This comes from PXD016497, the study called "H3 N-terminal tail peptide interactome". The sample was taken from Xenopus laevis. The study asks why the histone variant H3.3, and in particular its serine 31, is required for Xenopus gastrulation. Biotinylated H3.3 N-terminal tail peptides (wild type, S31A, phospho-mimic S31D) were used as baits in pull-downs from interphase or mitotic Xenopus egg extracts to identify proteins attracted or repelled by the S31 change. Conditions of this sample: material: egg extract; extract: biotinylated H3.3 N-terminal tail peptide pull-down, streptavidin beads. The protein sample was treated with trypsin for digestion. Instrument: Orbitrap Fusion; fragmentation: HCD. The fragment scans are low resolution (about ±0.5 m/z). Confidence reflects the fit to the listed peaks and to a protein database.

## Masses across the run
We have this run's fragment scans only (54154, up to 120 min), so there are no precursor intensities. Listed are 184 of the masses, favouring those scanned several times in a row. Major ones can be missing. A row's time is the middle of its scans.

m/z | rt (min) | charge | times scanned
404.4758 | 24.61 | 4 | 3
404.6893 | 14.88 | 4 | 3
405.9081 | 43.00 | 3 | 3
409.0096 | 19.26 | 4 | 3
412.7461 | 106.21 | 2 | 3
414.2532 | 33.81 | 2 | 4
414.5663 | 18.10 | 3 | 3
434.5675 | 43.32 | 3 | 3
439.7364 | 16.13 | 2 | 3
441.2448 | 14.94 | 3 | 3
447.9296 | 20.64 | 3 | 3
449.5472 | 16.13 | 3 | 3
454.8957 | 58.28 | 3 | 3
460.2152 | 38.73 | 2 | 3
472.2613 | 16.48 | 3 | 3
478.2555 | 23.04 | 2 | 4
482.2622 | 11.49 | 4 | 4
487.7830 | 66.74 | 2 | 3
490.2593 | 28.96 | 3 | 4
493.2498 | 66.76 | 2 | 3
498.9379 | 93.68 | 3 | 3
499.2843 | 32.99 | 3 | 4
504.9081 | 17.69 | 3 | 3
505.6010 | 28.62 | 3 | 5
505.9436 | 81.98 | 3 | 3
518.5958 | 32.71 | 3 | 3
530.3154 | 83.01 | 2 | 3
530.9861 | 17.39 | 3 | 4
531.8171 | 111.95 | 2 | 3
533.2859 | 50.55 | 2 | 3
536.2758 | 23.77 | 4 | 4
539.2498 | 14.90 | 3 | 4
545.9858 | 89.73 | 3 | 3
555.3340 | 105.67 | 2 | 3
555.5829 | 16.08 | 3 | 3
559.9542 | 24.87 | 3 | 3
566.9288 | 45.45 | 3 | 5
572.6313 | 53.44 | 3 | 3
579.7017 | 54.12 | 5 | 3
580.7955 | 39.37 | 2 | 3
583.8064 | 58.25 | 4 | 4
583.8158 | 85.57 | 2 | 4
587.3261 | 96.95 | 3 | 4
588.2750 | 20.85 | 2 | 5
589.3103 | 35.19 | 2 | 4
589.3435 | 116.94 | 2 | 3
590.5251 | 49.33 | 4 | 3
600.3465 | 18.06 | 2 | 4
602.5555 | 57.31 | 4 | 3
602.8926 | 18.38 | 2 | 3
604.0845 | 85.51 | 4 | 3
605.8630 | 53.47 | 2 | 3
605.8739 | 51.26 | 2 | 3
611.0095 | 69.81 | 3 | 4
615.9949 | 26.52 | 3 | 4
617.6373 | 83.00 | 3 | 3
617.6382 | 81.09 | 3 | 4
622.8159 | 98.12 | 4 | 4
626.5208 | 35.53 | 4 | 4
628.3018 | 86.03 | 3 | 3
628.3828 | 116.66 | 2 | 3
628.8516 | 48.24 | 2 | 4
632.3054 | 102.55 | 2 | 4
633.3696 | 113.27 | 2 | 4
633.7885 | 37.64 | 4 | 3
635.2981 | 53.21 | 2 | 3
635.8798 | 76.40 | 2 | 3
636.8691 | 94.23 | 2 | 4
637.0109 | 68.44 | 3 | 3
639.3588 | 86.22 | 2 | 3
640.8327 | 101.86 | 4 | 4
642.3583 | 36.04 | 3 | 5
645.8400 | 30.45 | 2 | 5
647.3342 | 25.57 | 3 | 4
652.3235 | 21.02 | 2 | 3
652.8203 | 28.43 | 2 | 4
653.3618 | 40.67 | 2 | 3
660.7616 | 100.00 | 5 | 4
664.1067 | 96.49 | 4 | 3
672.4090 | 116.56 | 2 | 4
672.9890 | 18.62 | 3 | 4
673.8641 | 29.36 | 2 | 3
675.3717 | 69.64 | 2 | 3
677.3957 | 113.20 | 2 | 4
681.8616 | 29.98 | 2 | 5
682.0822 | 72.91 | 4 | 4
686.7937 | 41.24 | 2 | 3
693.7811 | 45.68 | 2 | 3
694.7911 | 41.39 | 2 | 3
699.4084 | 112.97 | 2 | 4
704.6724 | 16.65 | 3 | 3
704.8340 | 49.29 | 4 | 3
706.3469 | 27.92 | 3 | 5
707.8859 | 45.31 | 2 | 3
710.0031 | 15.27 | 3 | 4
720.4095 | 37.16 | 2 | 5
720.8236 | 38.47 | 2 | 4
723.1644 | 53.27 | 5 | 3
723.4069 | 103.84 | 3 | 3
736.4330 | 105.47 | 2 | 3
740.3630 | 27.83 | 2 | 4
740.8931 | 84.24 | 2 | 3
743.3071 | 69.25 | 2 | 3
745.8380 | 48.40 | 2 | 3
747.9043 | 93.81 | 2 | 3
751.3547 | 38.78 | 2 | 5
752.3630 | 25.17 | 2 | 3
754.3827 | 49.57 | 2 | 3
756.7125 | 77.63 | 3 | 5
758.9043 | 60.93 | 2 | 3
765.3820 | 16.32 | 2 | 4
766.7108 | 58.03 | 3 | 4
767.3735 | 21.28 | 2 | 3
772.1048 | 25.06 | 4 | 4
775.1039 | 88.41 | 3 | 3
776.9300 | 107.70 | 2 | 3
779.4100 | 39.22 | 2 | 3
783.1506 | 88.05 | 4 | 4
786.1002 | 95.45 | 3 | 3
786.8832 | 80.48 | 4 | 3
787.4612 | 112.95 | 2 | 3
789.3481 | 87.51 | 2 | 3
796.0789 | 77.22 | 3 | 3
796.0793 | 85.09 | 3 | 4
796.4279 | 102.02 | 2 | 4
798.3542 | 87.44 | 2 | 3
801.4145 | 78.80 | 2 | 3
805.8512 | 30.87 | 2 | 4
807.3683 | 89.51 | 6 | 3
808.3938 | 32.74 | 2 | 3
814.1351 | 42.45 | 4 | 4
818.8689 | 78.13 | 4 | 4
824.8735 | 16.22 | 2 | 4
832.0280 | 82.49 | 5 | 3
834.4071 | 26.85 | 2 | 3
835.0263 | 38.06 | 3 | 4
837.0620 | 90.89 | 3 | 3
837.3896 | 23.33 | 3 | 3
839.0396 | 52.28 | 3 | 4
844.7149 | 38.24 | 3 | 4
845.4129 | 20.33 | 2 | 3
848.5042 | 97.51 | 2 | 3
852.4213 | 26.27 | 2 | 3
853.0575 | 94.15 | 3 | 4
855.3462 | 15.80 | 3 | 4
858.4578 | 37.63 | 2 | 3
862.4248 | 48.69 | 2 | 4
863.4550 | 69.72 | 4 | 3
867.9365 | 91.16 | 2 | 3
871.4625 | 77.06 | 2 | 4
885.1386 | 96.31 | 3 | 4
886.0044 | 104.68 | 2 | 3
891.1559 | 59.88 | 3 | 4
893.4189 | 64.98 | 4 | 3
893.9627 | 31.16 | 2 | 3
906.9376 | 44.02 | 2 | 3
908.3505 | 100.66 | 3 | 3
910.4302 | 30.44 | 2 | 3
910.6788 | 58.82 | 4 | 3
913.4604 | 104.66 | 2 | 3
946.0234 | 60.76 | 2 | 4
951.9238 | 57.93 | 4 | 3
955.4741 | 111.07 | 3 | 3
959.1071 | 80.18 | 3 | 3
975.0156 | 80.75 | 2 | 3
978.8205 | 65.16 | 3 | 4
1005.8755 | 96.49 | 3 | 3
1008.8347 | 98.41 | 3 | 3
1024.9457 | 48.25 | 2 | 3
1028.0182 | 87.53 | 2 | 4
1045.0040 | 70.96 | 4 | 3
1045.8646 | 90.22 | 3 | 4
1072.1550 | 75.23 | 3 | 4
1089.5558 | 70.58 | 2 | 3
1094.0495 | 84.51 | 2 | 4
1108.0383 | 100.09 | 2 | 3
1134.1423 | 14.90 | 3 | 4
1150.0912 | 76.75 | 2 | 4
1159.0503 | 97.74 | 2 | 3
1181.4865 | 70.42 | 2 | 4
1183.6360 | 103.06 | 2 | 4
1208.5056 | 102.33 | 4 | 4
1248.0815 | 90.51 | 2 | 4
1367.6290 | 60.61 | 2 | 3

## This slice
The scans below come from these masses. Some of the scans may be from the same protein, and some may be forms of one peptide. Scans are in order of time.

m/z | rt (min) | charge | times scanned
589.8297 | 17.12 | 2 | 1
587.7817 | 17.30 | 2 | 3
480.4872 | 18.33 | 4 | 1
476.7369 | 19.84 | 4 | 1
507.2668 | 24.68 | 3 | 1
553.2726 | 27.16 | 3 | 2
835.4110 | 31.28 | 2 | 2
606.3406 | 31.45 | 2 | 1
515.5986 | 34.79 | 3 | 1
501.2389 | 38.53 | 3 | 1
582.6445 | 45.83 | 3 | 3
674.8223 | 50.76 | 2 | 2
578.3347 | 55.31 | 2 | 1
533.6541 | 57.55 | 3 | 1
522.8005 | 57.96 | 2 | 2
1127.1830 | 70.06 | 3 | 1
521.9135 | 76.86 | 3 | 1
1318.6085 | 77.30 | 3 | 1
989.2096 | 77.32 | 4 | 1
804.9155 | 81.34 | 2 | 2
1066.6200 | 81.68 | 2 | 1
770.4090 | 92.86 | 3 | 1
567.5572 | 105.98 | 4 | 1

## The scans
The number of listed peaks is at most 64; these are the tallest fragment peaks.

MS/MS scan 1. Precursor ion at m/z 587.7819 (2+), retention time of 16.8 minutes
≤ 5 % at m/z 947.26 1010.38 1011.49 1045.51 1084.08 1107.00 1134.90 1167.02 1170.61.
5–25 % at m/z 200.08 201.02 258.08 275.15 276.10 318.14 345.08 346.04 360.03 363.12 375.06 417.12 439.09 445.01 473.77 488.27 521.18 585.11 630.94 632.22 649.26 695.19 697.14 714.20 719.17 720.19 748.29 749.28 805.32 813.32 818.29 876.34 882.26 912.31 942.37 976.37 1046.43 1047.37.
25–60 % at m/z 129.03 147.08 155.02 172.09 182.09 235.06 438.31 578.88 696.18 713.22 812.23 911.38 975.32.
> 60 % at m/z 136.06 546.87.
Proposed peptide: QAYVQM(+15.99)YQK
Assignment confidence: secure
What each peak is: 129.03 -> y1-H2O, 136.06 -> immonium Y, 147.08 -> y1, 172.09 -> a2, 182.09 -> b2-H2O, 200.08 -> b2, 258.08 -> y2-NH3, 275.15 -> y2, 345.08 -> b3-H2O, 363.12 -> b3, 438.31 -> y3, 445.01 -> b4-NH3, 488.27 -> y7(2+), 578.88 -> precursor-H2O(2+), 585.11 -> y4, 713.22 -> y5, 714.20 -> y5+i, 719.17 -> b6-H2O, 812.23 -> y6, 813.32 -> y6+i, 882.26 -> b7-H2O, 975.32 -> y7, 976.37 -> y7+i, 1010.38 -> b8-H2O, 1011.49 -> b8-NH3, 1046.43 -> y8

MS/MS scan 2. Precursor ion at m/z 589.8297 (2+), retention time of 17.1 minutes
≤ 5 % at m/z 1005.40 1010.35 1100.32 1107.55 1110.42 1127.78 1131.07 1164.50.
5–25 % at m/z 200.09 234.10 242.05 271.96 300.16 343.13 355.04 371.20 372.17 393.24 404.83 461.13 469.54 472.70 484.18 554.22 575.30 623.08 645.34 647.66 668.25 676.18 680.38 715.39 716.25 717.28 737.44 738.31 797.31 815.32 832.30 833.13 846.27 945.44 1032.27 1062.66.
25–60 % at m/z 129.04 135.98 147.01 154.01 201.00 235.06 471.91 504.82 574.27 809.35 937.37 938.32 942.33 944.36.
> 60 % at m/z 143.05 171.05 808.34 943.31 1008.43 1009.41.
Proposed peptide: AVAEAYARISK
Assignment confidence: secure
What each peak is: 129.04 -> y1-H2O, 135.98 -> immonium Y, 143.05 -> a2, 147.01 -> y1, 171.05 -> b2, 234.10 -> y2, 242.05 -> b3, 343.13 -> a4, 371.20 -> b4, 404.83 -> y7(2+), 504.82 -> y9(2+), 554.22 -> y10(2+), 574.27 -> y5, 676.18 -> b7, 737.44 -> y6, 808.34 -> y7, 809.35 -> y7+i, 815.32 -> b8-NH3, 832.30 -> b8, 937.37 -> y8, 945.44 -> b9, 1008.43 -> y9, 1032.27 -> b10, 1107.55 -> y10

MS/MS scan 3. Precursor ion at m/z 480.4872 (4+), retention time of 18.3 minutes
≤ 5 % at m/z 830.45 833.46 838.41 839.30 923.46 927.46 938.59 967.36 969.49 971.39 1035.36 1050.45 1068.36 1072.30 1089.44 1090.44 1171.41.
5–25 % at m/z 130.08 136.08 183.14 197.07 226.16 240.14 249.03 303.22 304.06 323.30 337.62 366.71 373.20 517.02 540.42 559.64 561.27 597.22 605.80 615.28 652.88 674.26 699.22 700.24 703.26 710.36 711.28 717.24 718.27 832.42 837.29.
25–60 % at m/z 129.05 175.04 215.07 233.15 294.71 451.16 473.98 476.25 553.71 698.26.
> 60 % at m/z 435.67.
Proposed peptide: EIEKDIRSDTSGHFER
Assignment confidence: secure
What each peak is: 175.04 -> y1, 215.07 -> a2, 226.16 -> y3(2+), 294.71 -> y4(2+), 304.06 -> y2, 323.30 -> y5(2+), 366.71 -> y6(2+), 435.67 -> y11(3+), 451.16 -> y3, 473.98 -> y12(3+), 476.25 -> precursor-H2O(4+), 559.64 -> y14(3+), 597.22 -> b5-H2O or y15(3+), 615.28 -> b5, 652.88 -> y11(2+), 710.36 -> y12(2+) or b6-H2O, 971.39 -> b8, 1035.36 -> y9

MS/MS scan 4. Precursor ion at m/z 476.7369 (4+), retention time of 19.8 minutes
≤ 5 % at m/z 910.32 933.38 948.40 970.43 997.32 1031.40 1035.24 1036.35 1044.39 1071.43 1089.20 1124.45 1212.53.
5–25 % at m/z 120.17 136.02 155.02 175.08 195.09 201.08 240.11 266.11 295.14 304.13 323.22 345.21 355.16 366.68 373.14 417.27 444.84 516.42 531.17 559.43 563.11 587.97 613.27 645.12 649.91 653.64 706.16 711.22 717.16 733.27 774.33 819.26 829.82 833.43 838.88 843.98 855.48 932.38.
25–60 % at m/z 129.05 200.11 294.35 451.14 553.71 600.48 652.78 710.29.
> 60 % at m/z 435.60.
Proposed peptide: NIEKDIRSDTSGHFER
Assignment confidence: secure
What each peak is: 120.17 -> immonium F, 175.08 -> y1, 200.11 -> a2, 304.13 -> y2, 323.22 -> y5(2+), 366.68 -> y6(2+), 417.27 -> y7(2+), 435.60 -> y11(3+) or b7(2+), 451.14 -> y3, 553.71 -> y14-H2O(3+), 587.97 -> y4 or y10-NH3(2+), 600.48 -> b5, 645.12 -> y5, 649.91 -> b12-H2O(2+), 652.78 -> y11(2+), 710.29 -> y12(2+), 774.33 -> y13(2+), 829.82 -> y14-H2O(2+), 833.43 -> y7, 838.88 -> y14(2+), 948.40 -> y8, 1035.24 -> y9, 1036.35 -> y9+i, 1071.43 -> b9

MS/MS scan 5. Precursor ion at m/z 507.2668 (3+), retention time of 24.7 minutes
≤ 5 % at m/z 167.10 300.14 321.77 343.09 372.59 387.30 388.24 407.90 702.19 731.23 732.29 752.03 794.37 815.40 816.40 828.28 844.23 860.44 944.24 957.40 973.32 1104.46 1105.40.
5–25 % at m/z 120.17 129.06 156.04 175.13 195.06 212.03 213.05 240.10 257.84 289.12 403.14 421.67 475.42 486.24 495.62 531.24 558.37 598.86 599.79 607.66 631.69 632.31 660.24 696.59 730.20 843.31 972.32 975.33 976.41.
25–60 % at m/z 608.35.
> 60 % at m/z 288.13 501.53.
Proposed peptide: QEFGREIEKDIR
Assignment confidence: secure
What each peak is: 175.13 -> y1, 240.10 -> b2-H2O, 288.13 -> y2, 387.30 -> y6(2+), 403.14 -> y3, 421.67 -> b7-H2O(2+) or y10(3+), 486.24 -> b8-H2O(2+), 495.62 -> b8(2+), 501.53 -> precursor-H2O(3+), 531.24 -> y4, 558.37 -> y9(2+), 607.66 -> b10-H2O(2+), 632.31 -> y10(2+), 660.24 -> y5, 696.59 -> y11(2+), 730.20 -> b6-NH3, 731.23 -> b6-NH3+i, 843.31 -> b7-NH3, 844.23 -> b7-NH3+i, 860.44 -> b7, 972.32 -> b8-NH3, 973.32 -> b8-NH3+i

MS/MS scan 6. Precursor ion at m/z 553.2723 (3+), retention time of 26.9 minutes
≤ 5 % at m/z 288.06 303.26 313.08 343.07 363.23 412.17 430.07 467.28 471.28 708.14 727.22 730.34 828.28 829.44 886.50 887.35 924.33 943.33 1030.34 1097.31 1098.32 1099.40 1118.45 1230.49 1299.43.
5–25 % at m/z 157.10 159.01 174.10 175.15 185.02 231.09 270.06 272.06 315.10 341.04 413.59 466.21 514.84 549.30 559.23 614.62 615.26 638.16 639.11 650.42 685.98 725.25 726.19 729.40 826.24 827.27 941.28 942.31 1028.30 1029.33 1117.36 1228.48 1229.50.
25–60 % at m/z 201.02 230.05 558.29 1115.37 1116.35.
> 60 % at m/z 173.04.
Proposed peptide: SLSAAISSDTSGDYKR
Assignment confidence: secure
What each peak is: 173.04 -> a2, 175.15 -> y1, 201.02 -> b2, 270.06 -> b3-H2O, 288.06 -> b3, 341.04 -> b4-H2O, 363.23 -> y6(2+), 412.17 -> b5-H2O, 413.59 -> y7(2+), 430.07 -> b5, 466.21 -> y3, 471.28 -> y8(2+), 514.84 -> y9(2+), 549.30 -> y10-H2O(2+), 558.29 -> y10(2+), 615.26 -> y11(2+), 638.16 -> y5, 650.42 -> y12(2+), 685.98 -> y13(2+), 725.25 -> y6, 726.19 -> y6+i, 729.40 -> y14(2+), 826.24 -> y7, 827.27 -> y7+i, 941.28 -> y8, 942.31 -> y8+i, 1028.30 -> y9, 1029.33 -> y9+i, 1115.37 -> y10, 1116.35 -> y10+i, 1228.48 -> y11, 1229.50 -> y11+i, 1299.43 -> y12

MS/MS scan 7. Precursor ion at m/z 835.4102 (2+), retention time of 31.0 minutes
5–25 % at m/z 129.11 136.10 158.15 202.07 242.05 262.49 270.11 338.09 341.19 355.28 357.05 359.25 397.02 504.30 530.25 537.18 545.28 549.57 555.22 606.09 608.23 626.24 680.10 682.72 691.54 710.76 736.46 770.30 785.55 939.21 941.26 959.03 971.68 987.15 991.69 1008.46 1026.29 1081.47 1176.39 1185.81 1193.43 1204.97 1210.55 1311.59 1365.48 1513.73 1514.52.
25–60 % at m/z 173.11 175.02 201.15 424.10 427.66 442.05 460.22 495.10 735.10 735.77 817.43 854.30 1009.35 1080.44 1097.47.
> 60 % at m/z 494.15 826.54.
Proposed peptide: SLSATIAGDTSGDYRR
Assignment confidence: secure
What each peak is: 136.10 -> immonium Y, 173.11 -> a2, 175.02 -> y1, 201.15 -> b2, 270.11 -> b3-H2O, 341.19 -> b4-H2O, 359.25 -> b4, 442.05 -> b5-H2O, 460.22 -> b5, 494.15 -> y3, 545.28 -> a6, 555.22 -> b6-H2O, 626.24 -> b7-H2O, 735.10 -> y14(2+), 826.54 -> precursor-H2O(2+), 854.30 -> y7, 1008.46 -> y9-H2O, 1009.35 -> y9-NH3, 1026.29 -> y9, 1097.47 -> y10, 1176.39 -> b13, 1193.43 -> y11-NH3, 1210.55 -> y11, 1311.59 -> y12, 1365.48 -> y13-NH3

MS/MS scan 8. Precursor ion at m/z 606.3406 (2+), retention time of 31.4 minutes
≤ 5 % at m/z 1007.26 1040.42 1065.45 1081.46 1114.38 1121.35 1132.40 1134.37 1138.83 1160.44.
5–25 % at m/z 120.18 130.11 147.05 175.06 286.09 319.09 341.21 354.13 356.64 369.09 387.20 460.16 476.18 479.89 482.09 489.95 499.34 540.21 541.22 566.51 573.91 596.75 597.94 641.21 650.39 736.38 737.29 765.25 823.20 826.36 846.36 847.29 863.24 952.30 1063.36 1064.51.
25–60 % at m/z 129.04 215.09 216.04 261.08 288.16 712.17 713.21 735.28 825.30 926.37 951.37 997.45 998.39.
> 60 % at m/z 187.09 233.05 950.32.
Proposed peptide: TLATIATHDLR
Assignment confidence: secure
What each peak is: 175.06 -> y1, 187.09 -> a2, 215.09 -> b2, 286.09 -> b3, 288.16 -> y2, 356.64 -> y6(2+), 369.09 -> b4-H2O, 387.20 -> b4, 499.34 -> y9(2+), 540.21 -> y4, 641.21 -> y5, 712.17 -> y6, 825.30 -> y7, 826.36 -> y7+i, 926.37 -> y8, 997.45 -> y9, 998.39 -> y9+i

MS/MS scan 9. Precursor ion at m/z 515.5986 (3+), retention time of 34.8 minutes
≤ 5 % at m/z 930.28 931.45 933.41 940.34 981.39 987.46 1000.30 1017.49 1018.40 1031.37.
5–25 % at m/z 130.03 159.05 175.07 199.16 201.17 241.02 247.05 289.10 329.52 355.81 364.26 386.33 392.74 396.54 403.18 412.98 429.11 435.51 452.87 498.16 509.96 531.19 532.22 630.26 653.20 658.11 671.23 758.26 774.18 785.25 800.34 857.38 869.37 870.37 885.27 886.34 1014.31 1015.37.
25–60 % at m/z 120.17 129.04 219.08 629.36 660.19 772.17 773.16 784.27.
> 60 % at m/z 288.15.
Proposed peptide: (-17.03)-QEFNRNIEKDIR
Assignment confidence: secure
What each peak is: 175.07 -> y1, 241.02 -> b2, 288.15 -> y2, 329.52 -> b5(2+), 403.18 -> y3, 531.19 -> y4, 629.36 -> b10(2+), 653.20 -> y10(2+), 658.11 -> b5, 660.19 -> y5, 772.17 -> b6, 869.37 -> y7-H2O, 870.37 -> y7-H2O+i, 885.27 -> b7, 1014.31 -> b8, 1015.37 -> b8+i

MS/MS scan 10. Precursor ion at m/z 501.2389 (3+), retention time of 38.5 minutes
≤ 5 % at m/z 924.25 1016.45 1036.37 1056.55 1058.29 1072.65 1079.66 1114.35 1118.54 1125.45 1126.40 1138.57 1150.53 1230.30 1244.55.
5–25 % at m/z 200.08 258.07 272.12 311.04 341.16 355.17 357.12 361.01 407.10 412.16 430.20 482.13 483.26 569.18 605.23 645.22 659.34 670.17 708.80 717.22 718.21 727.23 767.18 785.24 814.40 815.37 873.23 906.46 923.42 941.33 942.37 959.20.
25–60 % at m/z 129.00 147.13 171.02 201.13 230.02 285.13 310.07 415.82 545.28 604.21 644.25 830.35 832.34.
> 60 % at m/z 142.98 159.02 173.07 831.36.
Relative to scan 6, this peptide measures about 156.10 Da lighter. Shared peaks include scan 6's b2 and b5. Moved by the same mass, divided by the ion's charge: that scan's y3 to 310.07 (y2 here), y5 to 482.13 (y4 here), y6 to 569.18 (y5 here), y6(2+) to 285.13 (y5(2+) here), y7 to 670.17 (y6 here).
Proposed peptide: SLSAAISSDTSGDYK
Assignment confidence: secure
What each peak is: 129.00 -> y1-H2O, 147.13 -> y1, 173.07 -> a2, 201.13 -> b2, 272.12 -> b6(2+), 285.13 -> y5(2+), 310.07 -> y2, 341.16 -> b4-H2O, 407.10 -> y3-H2O, 412.16 -> b5-H2O, 430.20 -> b5, 482.13 -> y4, 569.18 -> y5, 670.17 -> y6, 717.22 -> b8, 785.24 -> y7, 814.40 -> b9-H2O, 941.33 -> y9-H2O, 942.37 -> y9-H2O+i, 959.20 -> y9, 1072.65 -> y10, 1125.45 -> y11-H2O, 1126.40 -> y11-H2O+i

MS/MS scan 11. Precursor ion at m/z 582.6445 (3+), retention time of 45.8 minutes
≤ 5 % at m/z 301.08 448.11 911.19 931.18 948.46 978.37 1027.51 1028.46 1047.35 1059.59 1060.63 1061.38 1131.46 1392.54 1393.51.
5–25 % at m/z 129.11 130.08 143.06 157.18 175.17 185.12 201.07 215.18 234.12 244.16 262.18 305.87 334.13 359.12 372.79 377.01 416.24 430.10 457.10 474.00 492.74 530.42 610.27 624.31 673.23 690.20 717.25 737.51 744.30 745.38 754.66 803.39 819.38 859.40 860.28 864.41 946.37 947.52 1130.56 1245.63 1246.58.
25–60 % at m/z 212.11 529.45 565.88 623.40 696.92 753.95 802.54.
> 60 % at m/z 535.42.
Proposed peptide: AAPNFDALSDAEKLRK
Assignment confidence: secure
What each peak is: 129.11 -> y1-H2O, 143.06 -> b2, 212.11 -> a3, 372.79 -> y6(2+), 416.24 -> y3, 430.10 -> y7(2+), 474.00 -> y8(2+), 492.74 -> b10-H2O(2+), 535.42 -> y14(3+), 565.88 -> y10(2+), 623.40 -> y11(2+), 673.23 -> y5, 696.92 -> y12(2+), 744.30 -> y6, 745.38 -> y13-NH3(2+) or y13-H2O(2+), 753.95 -> y13(2+), 802.54 -> y14(2+), 859.40 -> y7, 946.37 -> y8, 947.52 -> y8+i, 1059.59 -> y9, 1130.56 -> y10, 1131.46 -> y10+i, 1245.63 -> y11, 1246.58 -> y11+i, 1392.54 -> y12, 1393.51 -> y12+i

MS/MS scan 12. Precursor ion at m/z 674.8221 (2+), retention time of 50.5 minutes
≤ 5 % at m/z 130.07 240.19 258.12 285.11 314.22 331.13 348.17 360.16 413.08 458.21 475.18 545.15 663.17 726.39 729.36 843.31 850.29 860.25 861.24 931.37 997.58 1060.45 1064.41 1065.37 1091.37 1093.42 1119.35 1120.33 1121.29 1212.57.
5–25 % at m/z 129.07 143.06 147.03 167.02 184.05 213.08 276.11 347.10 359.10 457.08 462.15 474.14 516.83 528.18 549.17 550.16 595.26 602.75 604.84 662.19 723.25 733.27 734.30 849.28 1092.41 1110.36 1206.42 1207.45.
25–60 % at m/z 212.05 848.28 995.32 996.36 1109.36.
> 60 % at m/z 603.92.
Against scan 11, this peptide measures about 397.28 Da lighter. Shared peaks include that scan's b2. Moved by the same mass: scan 11's y5 to 276.11 (y2 here), y6 to 347.10 (y3 here), y7 to 462.15 (y4 here), y8 to 549.17 (y5 here), y9 to 662.19 (y6 here).
Proposed peptide: AAPNFDALSDAEK
Assignment confidence: secure
What each peak is: 129.07 -> y1-H2O, 143.06 -> b2, 147.03 -> y1, 212.05 -> a3, 258.12 -> y2-H2O, 276.11 -> y2, 347.10 -> y3, 462.15 -> y4, 549.17 -> y5, 550.16 -> y5+i, 603.92 -> y11(2+), 662.19 -> y6, 663.17 -> y6+i, 733.27 -> y7, 734.30 -> y7+i, 848.28 -> y8, 849.28 -> y8+i, 995.32 -> y9, 996.36 -> y9+i, 1091.37 -> y10-H2O, 1092.41 -> y10-NH3, 1093.42 -> y10-NH3+i, 1109.36 -> y10, 1110.36 -> y10+i, 1206.42 -> y11, 1207.45 -> y11+i

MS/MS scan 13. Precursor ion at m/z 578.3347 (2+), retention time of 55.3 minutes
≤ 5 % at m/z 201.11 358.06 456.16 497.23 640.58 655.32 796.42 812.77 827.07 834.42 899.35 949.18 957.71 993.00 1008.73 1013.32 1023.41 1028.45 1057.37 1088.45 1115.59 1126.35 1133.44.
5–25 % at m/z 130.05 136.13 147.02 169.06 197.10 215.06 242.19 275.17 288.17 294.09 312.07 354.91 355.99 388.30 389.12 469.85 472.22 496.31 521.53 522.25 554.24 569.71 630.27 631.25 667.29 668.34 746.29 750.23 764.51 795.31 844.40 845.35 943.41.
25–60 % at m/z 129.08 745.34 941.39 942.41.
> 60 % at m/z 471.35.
Proposed peptide: (+42.01)-ATPVDLELKK
Assignment confidence: secure
What each peak is: 129.08 -> y1-H2O, 147.02 -> y1, 197.10 -> b2-H2O, 215.06 -> b2, 275.17 -> y2, 294.09 -> b3-H2O, 312.07 -> b3, 388.30 -> y3, 471.35 -> y8(2+), 522.25 -> y9(2+), 630.27 -> y5, 745.34 -> y6, 746.29 -> y6+i, 750.23 -> b7-H2O, 844.40 -> y7, 941.39 -> y8

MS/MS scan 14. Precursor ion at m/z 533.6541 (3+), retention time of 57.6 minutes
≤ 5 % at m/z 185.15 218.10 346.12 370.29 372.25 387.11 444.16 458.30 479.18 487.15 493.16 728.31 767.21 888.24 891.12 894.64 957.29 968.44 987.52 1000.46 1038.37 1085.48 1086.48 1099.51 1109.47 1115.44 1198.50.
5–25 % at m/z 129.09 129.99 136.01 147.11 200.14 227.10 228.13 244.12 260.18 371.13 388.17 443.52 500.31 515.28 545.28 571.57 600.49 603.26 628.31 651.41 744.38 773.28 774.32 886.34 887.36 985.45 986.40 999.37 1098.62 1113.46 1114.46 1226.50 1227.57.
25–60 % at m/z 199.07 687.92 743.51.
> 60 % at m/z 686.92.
Proposed peptide: IIATRSEIDLVQIK
Assignment confidence: probable
What each peak is: 129.09 -> y1-H2O, 147.11 -> y1, 199.07 -> a2, 227.10 -> b2, 244.12 -> y4(2+), 260.18 -> y2, 370.29 -> y3-H2O, 388.17 -> y3, 479.18 -> y8(2+), 500.31 -> b9(2+), 600.49 -> y5, 651.41 -> y11(2+), 686.92 -> y12(2+), 743.51 -> y13(2+), 999.37 -> b9, 1000.46 -> b9+i

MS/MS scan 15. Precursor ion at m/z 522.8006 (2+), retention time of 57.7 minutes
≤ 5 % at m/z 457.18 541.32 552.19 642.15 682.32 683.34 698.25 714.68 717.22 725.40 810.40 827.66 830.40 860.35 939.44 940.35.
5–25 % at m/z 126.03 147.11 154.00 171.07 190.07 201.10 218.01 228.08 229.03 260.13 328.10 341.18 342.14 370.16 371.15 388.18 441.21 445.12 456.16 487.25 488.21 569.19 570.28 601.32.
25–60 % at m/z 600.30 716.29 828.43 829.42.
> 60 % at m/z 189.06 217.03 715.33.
Relative to scan 14, the neutral mass is about 554.35 Da lighter. Shared peaks include that scan's y1, y2, y3 and y5. Moved by the same mass: scan 14's b9 to 445.12 (b4 here).
Proposed peptide: SEIDLVQIK
Assignment confidence: secure
What each peak is: 147.11 -> y1, 189.06 -> a2, 217.03 -> b2, 260.13 -> y2, 370.16 -> y3-H2O, 371.15 -> y3-NH3, 388.18 -> y3, 445.12 -> b4, 487.25 -> y4, 488.21 -> y4+i, 600.30 -> y5, 601.32 -> y5+i, 698.25 -> y6-NH3, 715.33 -> y6, 810.40 -> y7-H2O, 828.43 -> y7, 939.44 -> y8-H2O

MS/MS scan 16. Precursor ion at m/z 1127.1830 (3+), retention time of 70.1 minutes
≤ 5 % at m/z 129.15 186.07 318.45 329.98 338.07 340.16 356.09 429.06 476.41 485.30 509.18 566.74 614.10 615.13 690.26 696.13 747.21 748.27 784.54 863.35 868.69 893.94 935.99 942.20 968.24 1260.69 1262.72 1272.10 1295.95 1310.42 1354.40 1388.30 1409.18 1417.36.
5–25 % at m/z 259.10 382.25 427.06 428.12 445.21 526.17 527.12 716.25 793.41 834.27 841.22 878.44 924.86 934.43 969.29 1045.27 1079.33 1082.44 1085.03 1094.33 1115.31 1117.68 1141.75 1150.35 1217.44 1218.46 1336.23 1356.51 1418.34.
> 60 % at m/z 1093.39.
Proposed peptide: unidentified

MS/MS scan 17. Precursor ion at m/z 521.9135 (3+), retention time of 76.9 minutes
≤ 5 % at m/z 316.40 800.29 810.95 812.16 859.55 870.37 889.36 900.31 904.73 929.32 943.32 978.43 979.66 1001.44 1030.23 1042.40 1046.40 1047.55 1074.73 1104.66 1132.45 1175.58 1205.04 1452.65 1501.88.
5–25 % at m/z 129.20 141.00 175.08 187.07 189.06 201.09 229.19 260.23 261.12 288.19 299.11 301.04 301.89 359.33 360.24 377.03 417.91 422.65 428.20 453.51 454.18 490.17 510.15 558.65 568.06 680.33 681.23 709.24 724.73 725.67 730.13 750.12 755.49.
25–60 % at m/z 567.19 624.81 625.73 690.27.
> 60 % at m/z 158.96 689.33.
Proposed peptide: DAEDNIREMLMAR
Assignment confidence: secure
What each peak is: 158.96 -> a2, 175.08 -> y1, 187.07 -> b2, 189.06 -> y3(2+), 288.19 -> a3, 377.03 -> y3, 453.51 -> y7(2+), 490.17 -> y4, 510.15 -> y8(2+), 558.65 -> y9-NH3(2+) or y9-H2O(2+), 567.19 -> y9(2+), 624.81 -> y10(2+), 680.33 -> y11-H2O(2+), 689.33 -> y11(2+), 724.73 -> y12(2+), 750.12 -> y6, 889.36 -> y7-NH3, 943.32 -> b8, 1001.44 -> y8-H2O

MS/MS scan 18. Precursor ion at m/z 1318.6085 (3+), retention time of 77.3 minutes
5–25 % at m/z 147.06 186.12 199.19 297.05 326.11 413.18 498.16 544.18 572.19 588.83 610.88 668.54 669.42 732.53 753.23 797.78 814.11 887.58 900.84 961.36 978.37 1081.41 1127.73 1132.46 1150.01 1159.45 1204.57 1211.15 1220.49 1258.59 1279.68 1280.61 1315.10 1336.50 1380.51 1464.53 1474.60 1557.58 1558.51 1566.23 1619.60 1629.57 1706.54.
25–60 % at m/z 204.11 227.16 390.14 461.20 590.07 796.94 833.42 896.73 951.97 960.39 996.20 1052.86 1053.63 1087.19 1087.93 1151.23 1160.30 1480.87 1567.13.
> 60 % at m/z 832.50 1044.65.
Proposed peptide: LLISMCQGN(+0.98)RDESQNVNMQQAEQDAQRLYQAGEGK
Assignment confidence: outside chance
Could also be: LLISMCQGNRDESQNVNMQQ(+0.98)AEQDAQRLYQAGEGK - outside chance; LLISMCQGNRDESQN(+0.98)VNMQQAEQDAQRLYQAGEGK - outside chance; LLISMCQGNRDESQNVNMQQAEQ(+0.98)DAQRLYQAGEGK - outside chance
What each peak is (top candidate): 147.06 -> y1, 186.12 -> y2-H2O, 199.19 -> a2, 204.11 -> y2, 227.16 -> b2, 390.14 -> y4, 461.20 -> y5, 572.19 -> y6-NH3, 610.88 -> y11(2+), 668.54 -> y12(2+), 732.53 -> y13(2+), 796.94 -> y14(2+), 832.50 -> y15(2+), 896.73 -> y16(2+), 960.39 -> y17(2+), 1132.46 -> y20(2+) or y10-NH3, 1204.57 -> a11, 1220.49 -> y11

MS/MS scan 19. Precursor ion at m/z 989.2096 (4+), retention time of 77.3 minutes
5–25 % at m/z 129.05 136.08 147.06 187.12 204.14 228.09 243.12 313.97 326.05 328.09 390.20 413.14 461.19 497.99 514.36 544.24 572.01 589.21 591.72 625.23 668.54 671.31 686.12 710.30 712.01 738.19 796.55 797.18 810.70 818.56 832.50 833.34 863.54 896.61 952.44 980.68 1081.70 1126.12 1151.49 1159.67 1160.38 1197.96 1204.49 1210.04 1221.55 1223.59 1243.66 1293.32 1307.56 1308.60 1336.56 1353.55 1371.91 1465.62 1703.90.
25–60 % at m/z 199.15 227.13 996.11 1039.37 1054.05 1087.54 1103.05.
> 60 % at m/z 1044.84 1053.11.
Proposed peptide: LLVSMC(+47.98)QGNRDENQNVNAQQAEQDAQRLYQAGEGK
Assignment confidence: probable
What each peak is: 129.05 -> y1-H2O, 136.08 -> immonium Y, 147.06 -> y1, 187.12 -> y2-NH3, 199.15 -> a2, 204.14 -> y2, 227.13 -> b2, 326.05 -> b3, 390.20 -> y4, 413.14 -> b4, 461.19 -> y5, 544.24 -> b5, 589.21 -> y6, 668.54 -> y12(2+), 797.18 -> y14(2+), 832.50 -> y15(2+), 896.61 -> y16(2+), 996.11 -> y18(2+), 1044.84 -> y28(3+), 1053.11 -> y19(2+), 1087.54 -> y29(3+), 1159.67 -> y21(2+), 1204.49 -> y32-H2O(3+) or y32-NH3(3+), 1223.59 -> y22(2+), 1336.56 -> y24-NH3(2+) or y24-H2O(2+)

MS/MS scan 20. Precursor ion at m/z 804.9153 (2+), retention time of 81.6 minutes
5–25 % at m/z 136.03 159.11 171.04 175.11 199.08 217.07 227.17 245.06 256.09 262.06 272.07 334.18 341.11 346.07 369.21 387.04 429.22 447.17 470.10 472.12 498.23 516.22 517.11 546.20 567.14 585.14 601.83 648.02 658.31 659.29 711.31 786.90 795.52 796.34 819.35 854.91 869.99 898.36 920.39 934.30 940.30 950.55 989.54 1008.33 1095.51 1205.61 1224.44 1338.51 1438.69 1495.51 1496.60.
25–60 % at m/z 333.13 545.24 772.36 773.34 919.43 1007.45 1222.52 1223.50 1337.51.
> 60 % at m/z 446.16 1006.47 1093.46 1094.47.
Proposed peptide: LGTDESSFNLVLASR
Assignment confidence: secure
What each peak is: 171.04 -> b2, 175.11 -> y1, 245.06 -> y2-NH3, 262.06 -> y2, 272.07 -> b3, 333.13 -> y3, 369.21 -> b4-H2O, 387.04 -> b4, 429.22 -> y4-NH3, 446.16 -> y4, 447.17 -> y4+i, 498.23 -> b5-H2O, 516.22 -> b5, 545.24 -> y5, 546.20 -> y5+i, 585.14 -> b6-H2O, 658.31 -> y6, 659.29 -> y6+i, 772.36 -> y7, 773.34 -> y7+i, 819.35 -> b8-H2O, 919.43 -> y8, 920.39 -> y8+i, 934.30 -> b9-NH3, 989.54 -> y9-NH3, 1006.47 -> y9, 1007.45 -> y9+i, 1093.46 -> y10, 1094.47 -> y10+i, 1205.61 -> y11-NH3, 1222.52 -> y11, 1223.50 -> y11+i, 1337.51 -> y12, 1338.51 -> y12+i, 1438.69 -> y13, 1495.51 -> y14, 1496.60 -> y14+i

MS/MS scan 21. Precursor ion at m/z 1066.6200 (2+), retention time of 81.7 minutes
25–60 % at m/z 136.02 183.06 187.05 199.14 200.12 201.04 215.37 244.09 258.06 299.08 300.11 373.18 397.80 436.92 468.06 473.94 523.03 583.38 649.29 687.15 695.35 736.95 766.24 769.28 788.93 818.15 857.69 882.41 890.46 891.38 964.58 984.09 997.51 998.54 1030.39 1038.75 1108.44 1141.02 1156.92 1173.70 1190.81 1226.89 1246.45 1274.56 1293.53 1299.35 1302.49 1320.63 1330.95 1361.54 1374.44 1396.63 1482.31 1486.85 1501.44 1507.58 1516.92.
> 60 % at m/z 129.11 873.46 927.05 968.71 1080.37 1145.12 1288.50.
Proposed peptide: unidentified

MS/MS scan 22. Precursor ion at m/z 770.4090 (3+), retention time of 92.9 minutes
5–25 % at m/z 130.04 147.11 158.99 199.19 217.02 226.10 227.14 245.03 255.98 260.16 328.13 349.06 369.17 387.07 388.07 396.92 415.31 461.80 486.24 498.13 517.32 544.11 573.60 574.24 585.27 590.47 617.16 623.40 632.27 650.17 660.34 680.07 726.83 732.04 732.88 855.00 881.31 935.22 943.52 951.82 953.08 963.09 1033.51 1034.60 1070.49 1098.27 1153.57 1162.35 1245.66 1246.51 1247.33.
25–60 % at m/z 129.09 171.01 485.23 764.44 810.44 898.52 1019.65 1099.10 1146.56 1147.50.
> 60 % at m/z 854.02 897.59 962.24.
Relative to scan 20, the neutral mass is about 700.39 Da heavier. Shared peaks include scan 20's b2 and b4. Shifted by that mass: that scan's y3 to 1033.51 (y9 here), y4 to 1146.56 (y10 here), y5 to 1245.66 (y11 here).
Proposed peptide: LGTDESSFNLVLASRSFPQLK
Assignment confidence: secure
What each peak is: 129.09 -> y1-H2O, 147.11 -> y1, 171.01 -> b2, 260.16 -> y2, 369.17 -> b4-H2O, 387.07 -> b4, 485.23 -> y4, 486.24 -> y4+i, 498.13 -> b5-H2O, 517.32 -> y9(2+), 574.24 -> y10(2+), 585.27 -> b6-H2O, 623.40 -> y11(2+), 632.27 -> y5, 680.07 -> y12(2+) or y18(3+), 732.88 -> y20(3+), 764.44 -> precursor-H2O(3+), 810.44 -> y14(2+), 854.02 -> y15(2+), 897.59 -> y16(2+), 962.24 -> y17(2+), 1019.65 -> y18(2+), 1033.51 -> y9, 1034.60 -> y9+i, 1070.49 -> y19(2+), 1146.56 -> y10, 1147.50 -> y10+i, 1245.66 -> y11, 1246.51 -> y11+i

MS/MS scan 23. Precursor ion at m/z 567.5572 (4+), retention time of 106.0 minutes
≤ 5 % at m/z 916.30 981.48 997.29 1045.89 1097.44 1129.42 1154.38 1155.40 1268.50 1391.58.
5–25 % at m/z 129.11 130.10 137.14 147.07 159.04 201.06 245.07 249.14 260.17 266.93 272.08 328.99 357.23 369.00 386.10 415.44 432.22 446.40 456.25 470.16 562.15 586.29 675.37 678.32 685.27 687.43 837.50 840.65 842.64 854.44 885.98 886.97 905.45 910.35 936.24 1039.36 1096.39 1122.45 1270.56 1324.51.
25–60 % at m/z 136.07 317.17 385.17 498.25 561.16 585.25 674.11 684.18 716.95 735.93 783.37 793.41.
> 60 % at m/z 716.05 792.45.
Proposed peptide: RDLLSVIGREFSGYIEDGLK
Assignment confidence: secure
What each peak is: 129.11 -> a1, 136.07 -> immonium Y, 147.07 -> y1, 159.04 -> y3(2+), 260.17 -> y2, 272.08 -> b2, 317.17 -> y3, 357.23 -> a3, 385.17 -> b3, 386.10 -> b3+i, 432.22 -> y4, 498.25 -> b4, 561.16 -> y5, 585.25 -> b5, 586.29 -> b5+i, 678.32 -> b12-H2O(2+), 687.43 -> b12(2+), 716.05 -> b13(2+), 735.93 -> y13(2+), 783.37 -> y14-H2O(2+), 792.45 -> y14(2+), 854.44 -> b8, 981.48 -> y9

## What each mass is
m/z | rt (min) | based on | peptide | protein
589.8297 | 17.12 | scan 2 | AVAEAYARISK | anxa7.L
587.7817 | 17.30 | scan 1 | QAYVQM(+15.99)YQK | anxa7.L
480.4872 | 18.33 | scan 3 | EIEKDIRSDTSGHFER | anxa7.L
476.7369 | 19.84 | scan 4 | NIEKDIRSDTSGHFER | a variant or close relative of anxa7.L
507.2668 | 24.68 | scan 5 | QEFGREIEKDIR | anxa7.L
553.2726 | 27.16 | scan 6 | SLSAAISSDTSGDYKR | anxa7.L
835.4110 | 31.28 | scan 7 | SLSATIAGDTSGDYRR | a variant or close relative of anxa7.L
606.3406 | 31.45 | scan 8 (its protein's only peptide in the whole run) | TLATIATHDLR | lrrc47.L (rests on one peptide)
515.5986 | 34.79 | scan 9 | (-17.03)-QEFNRNIEKDIR | a variant or close relative of anxa7.L
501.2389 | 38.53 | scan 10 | SLSAAISSDTSGDYK | anxa7.L
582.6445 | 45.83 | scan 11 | AAPNFDALSDAEKLRK | anxa7.L
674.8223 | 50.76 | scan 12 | AAPNFDALSDAEK | anxa7.L
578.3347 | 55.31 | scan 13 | (+42.01)-ATPVDLELKK | pfdn1.L
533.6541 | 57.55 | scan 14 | IIATRSEIDLVQIK | a variant or close relative of anxa7.L
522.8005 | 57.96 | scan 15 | SEIDLVQIK | anxa7.L
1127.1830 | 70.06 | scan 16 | no label | -
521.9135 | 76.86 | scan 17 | DAEDNIREMLMAR | pfdn1.L
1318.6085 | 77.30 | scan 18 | LLISMCQGN(+0.98)RDESQNVNMQQAEQDAQRLYQAGEGK (only a guess) | a variant or close relative of anxa7.L, if the peptide is right
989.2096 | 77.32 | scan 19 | LLVSMC(+47.98)QGNRDENQNVNAQQAEQDAQRLYQAGEGK | anxa7.L
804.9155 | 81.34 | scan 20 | LGTDESSFNLVLASR | anxa7.L
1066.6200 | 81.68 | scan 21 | no label | -
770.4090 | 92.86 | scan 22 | LGTDESSFNLVLASRSFPQLK | anxa7.L
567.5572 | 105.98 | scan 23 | RDLLSVIGREFSGYIEDGLK | anxa7.L

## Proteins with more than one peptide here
- Scans 1, 2, 3, 4, 5, 6, 7, 9, 10, 11, 12, 14, 15, 19, 20, 22 and 23: 17 peptides of Annexin (anxa7.L, Q6DCF9) or of its close relatives. Scan 18 may belong here too.
- Scans 13 and 17: 2 peptides of Prefoldin subunit 1 (pfdn1.L, A0A1L8GXE1). These scans cover residues 2-11 and 107-119 of its 122 residues.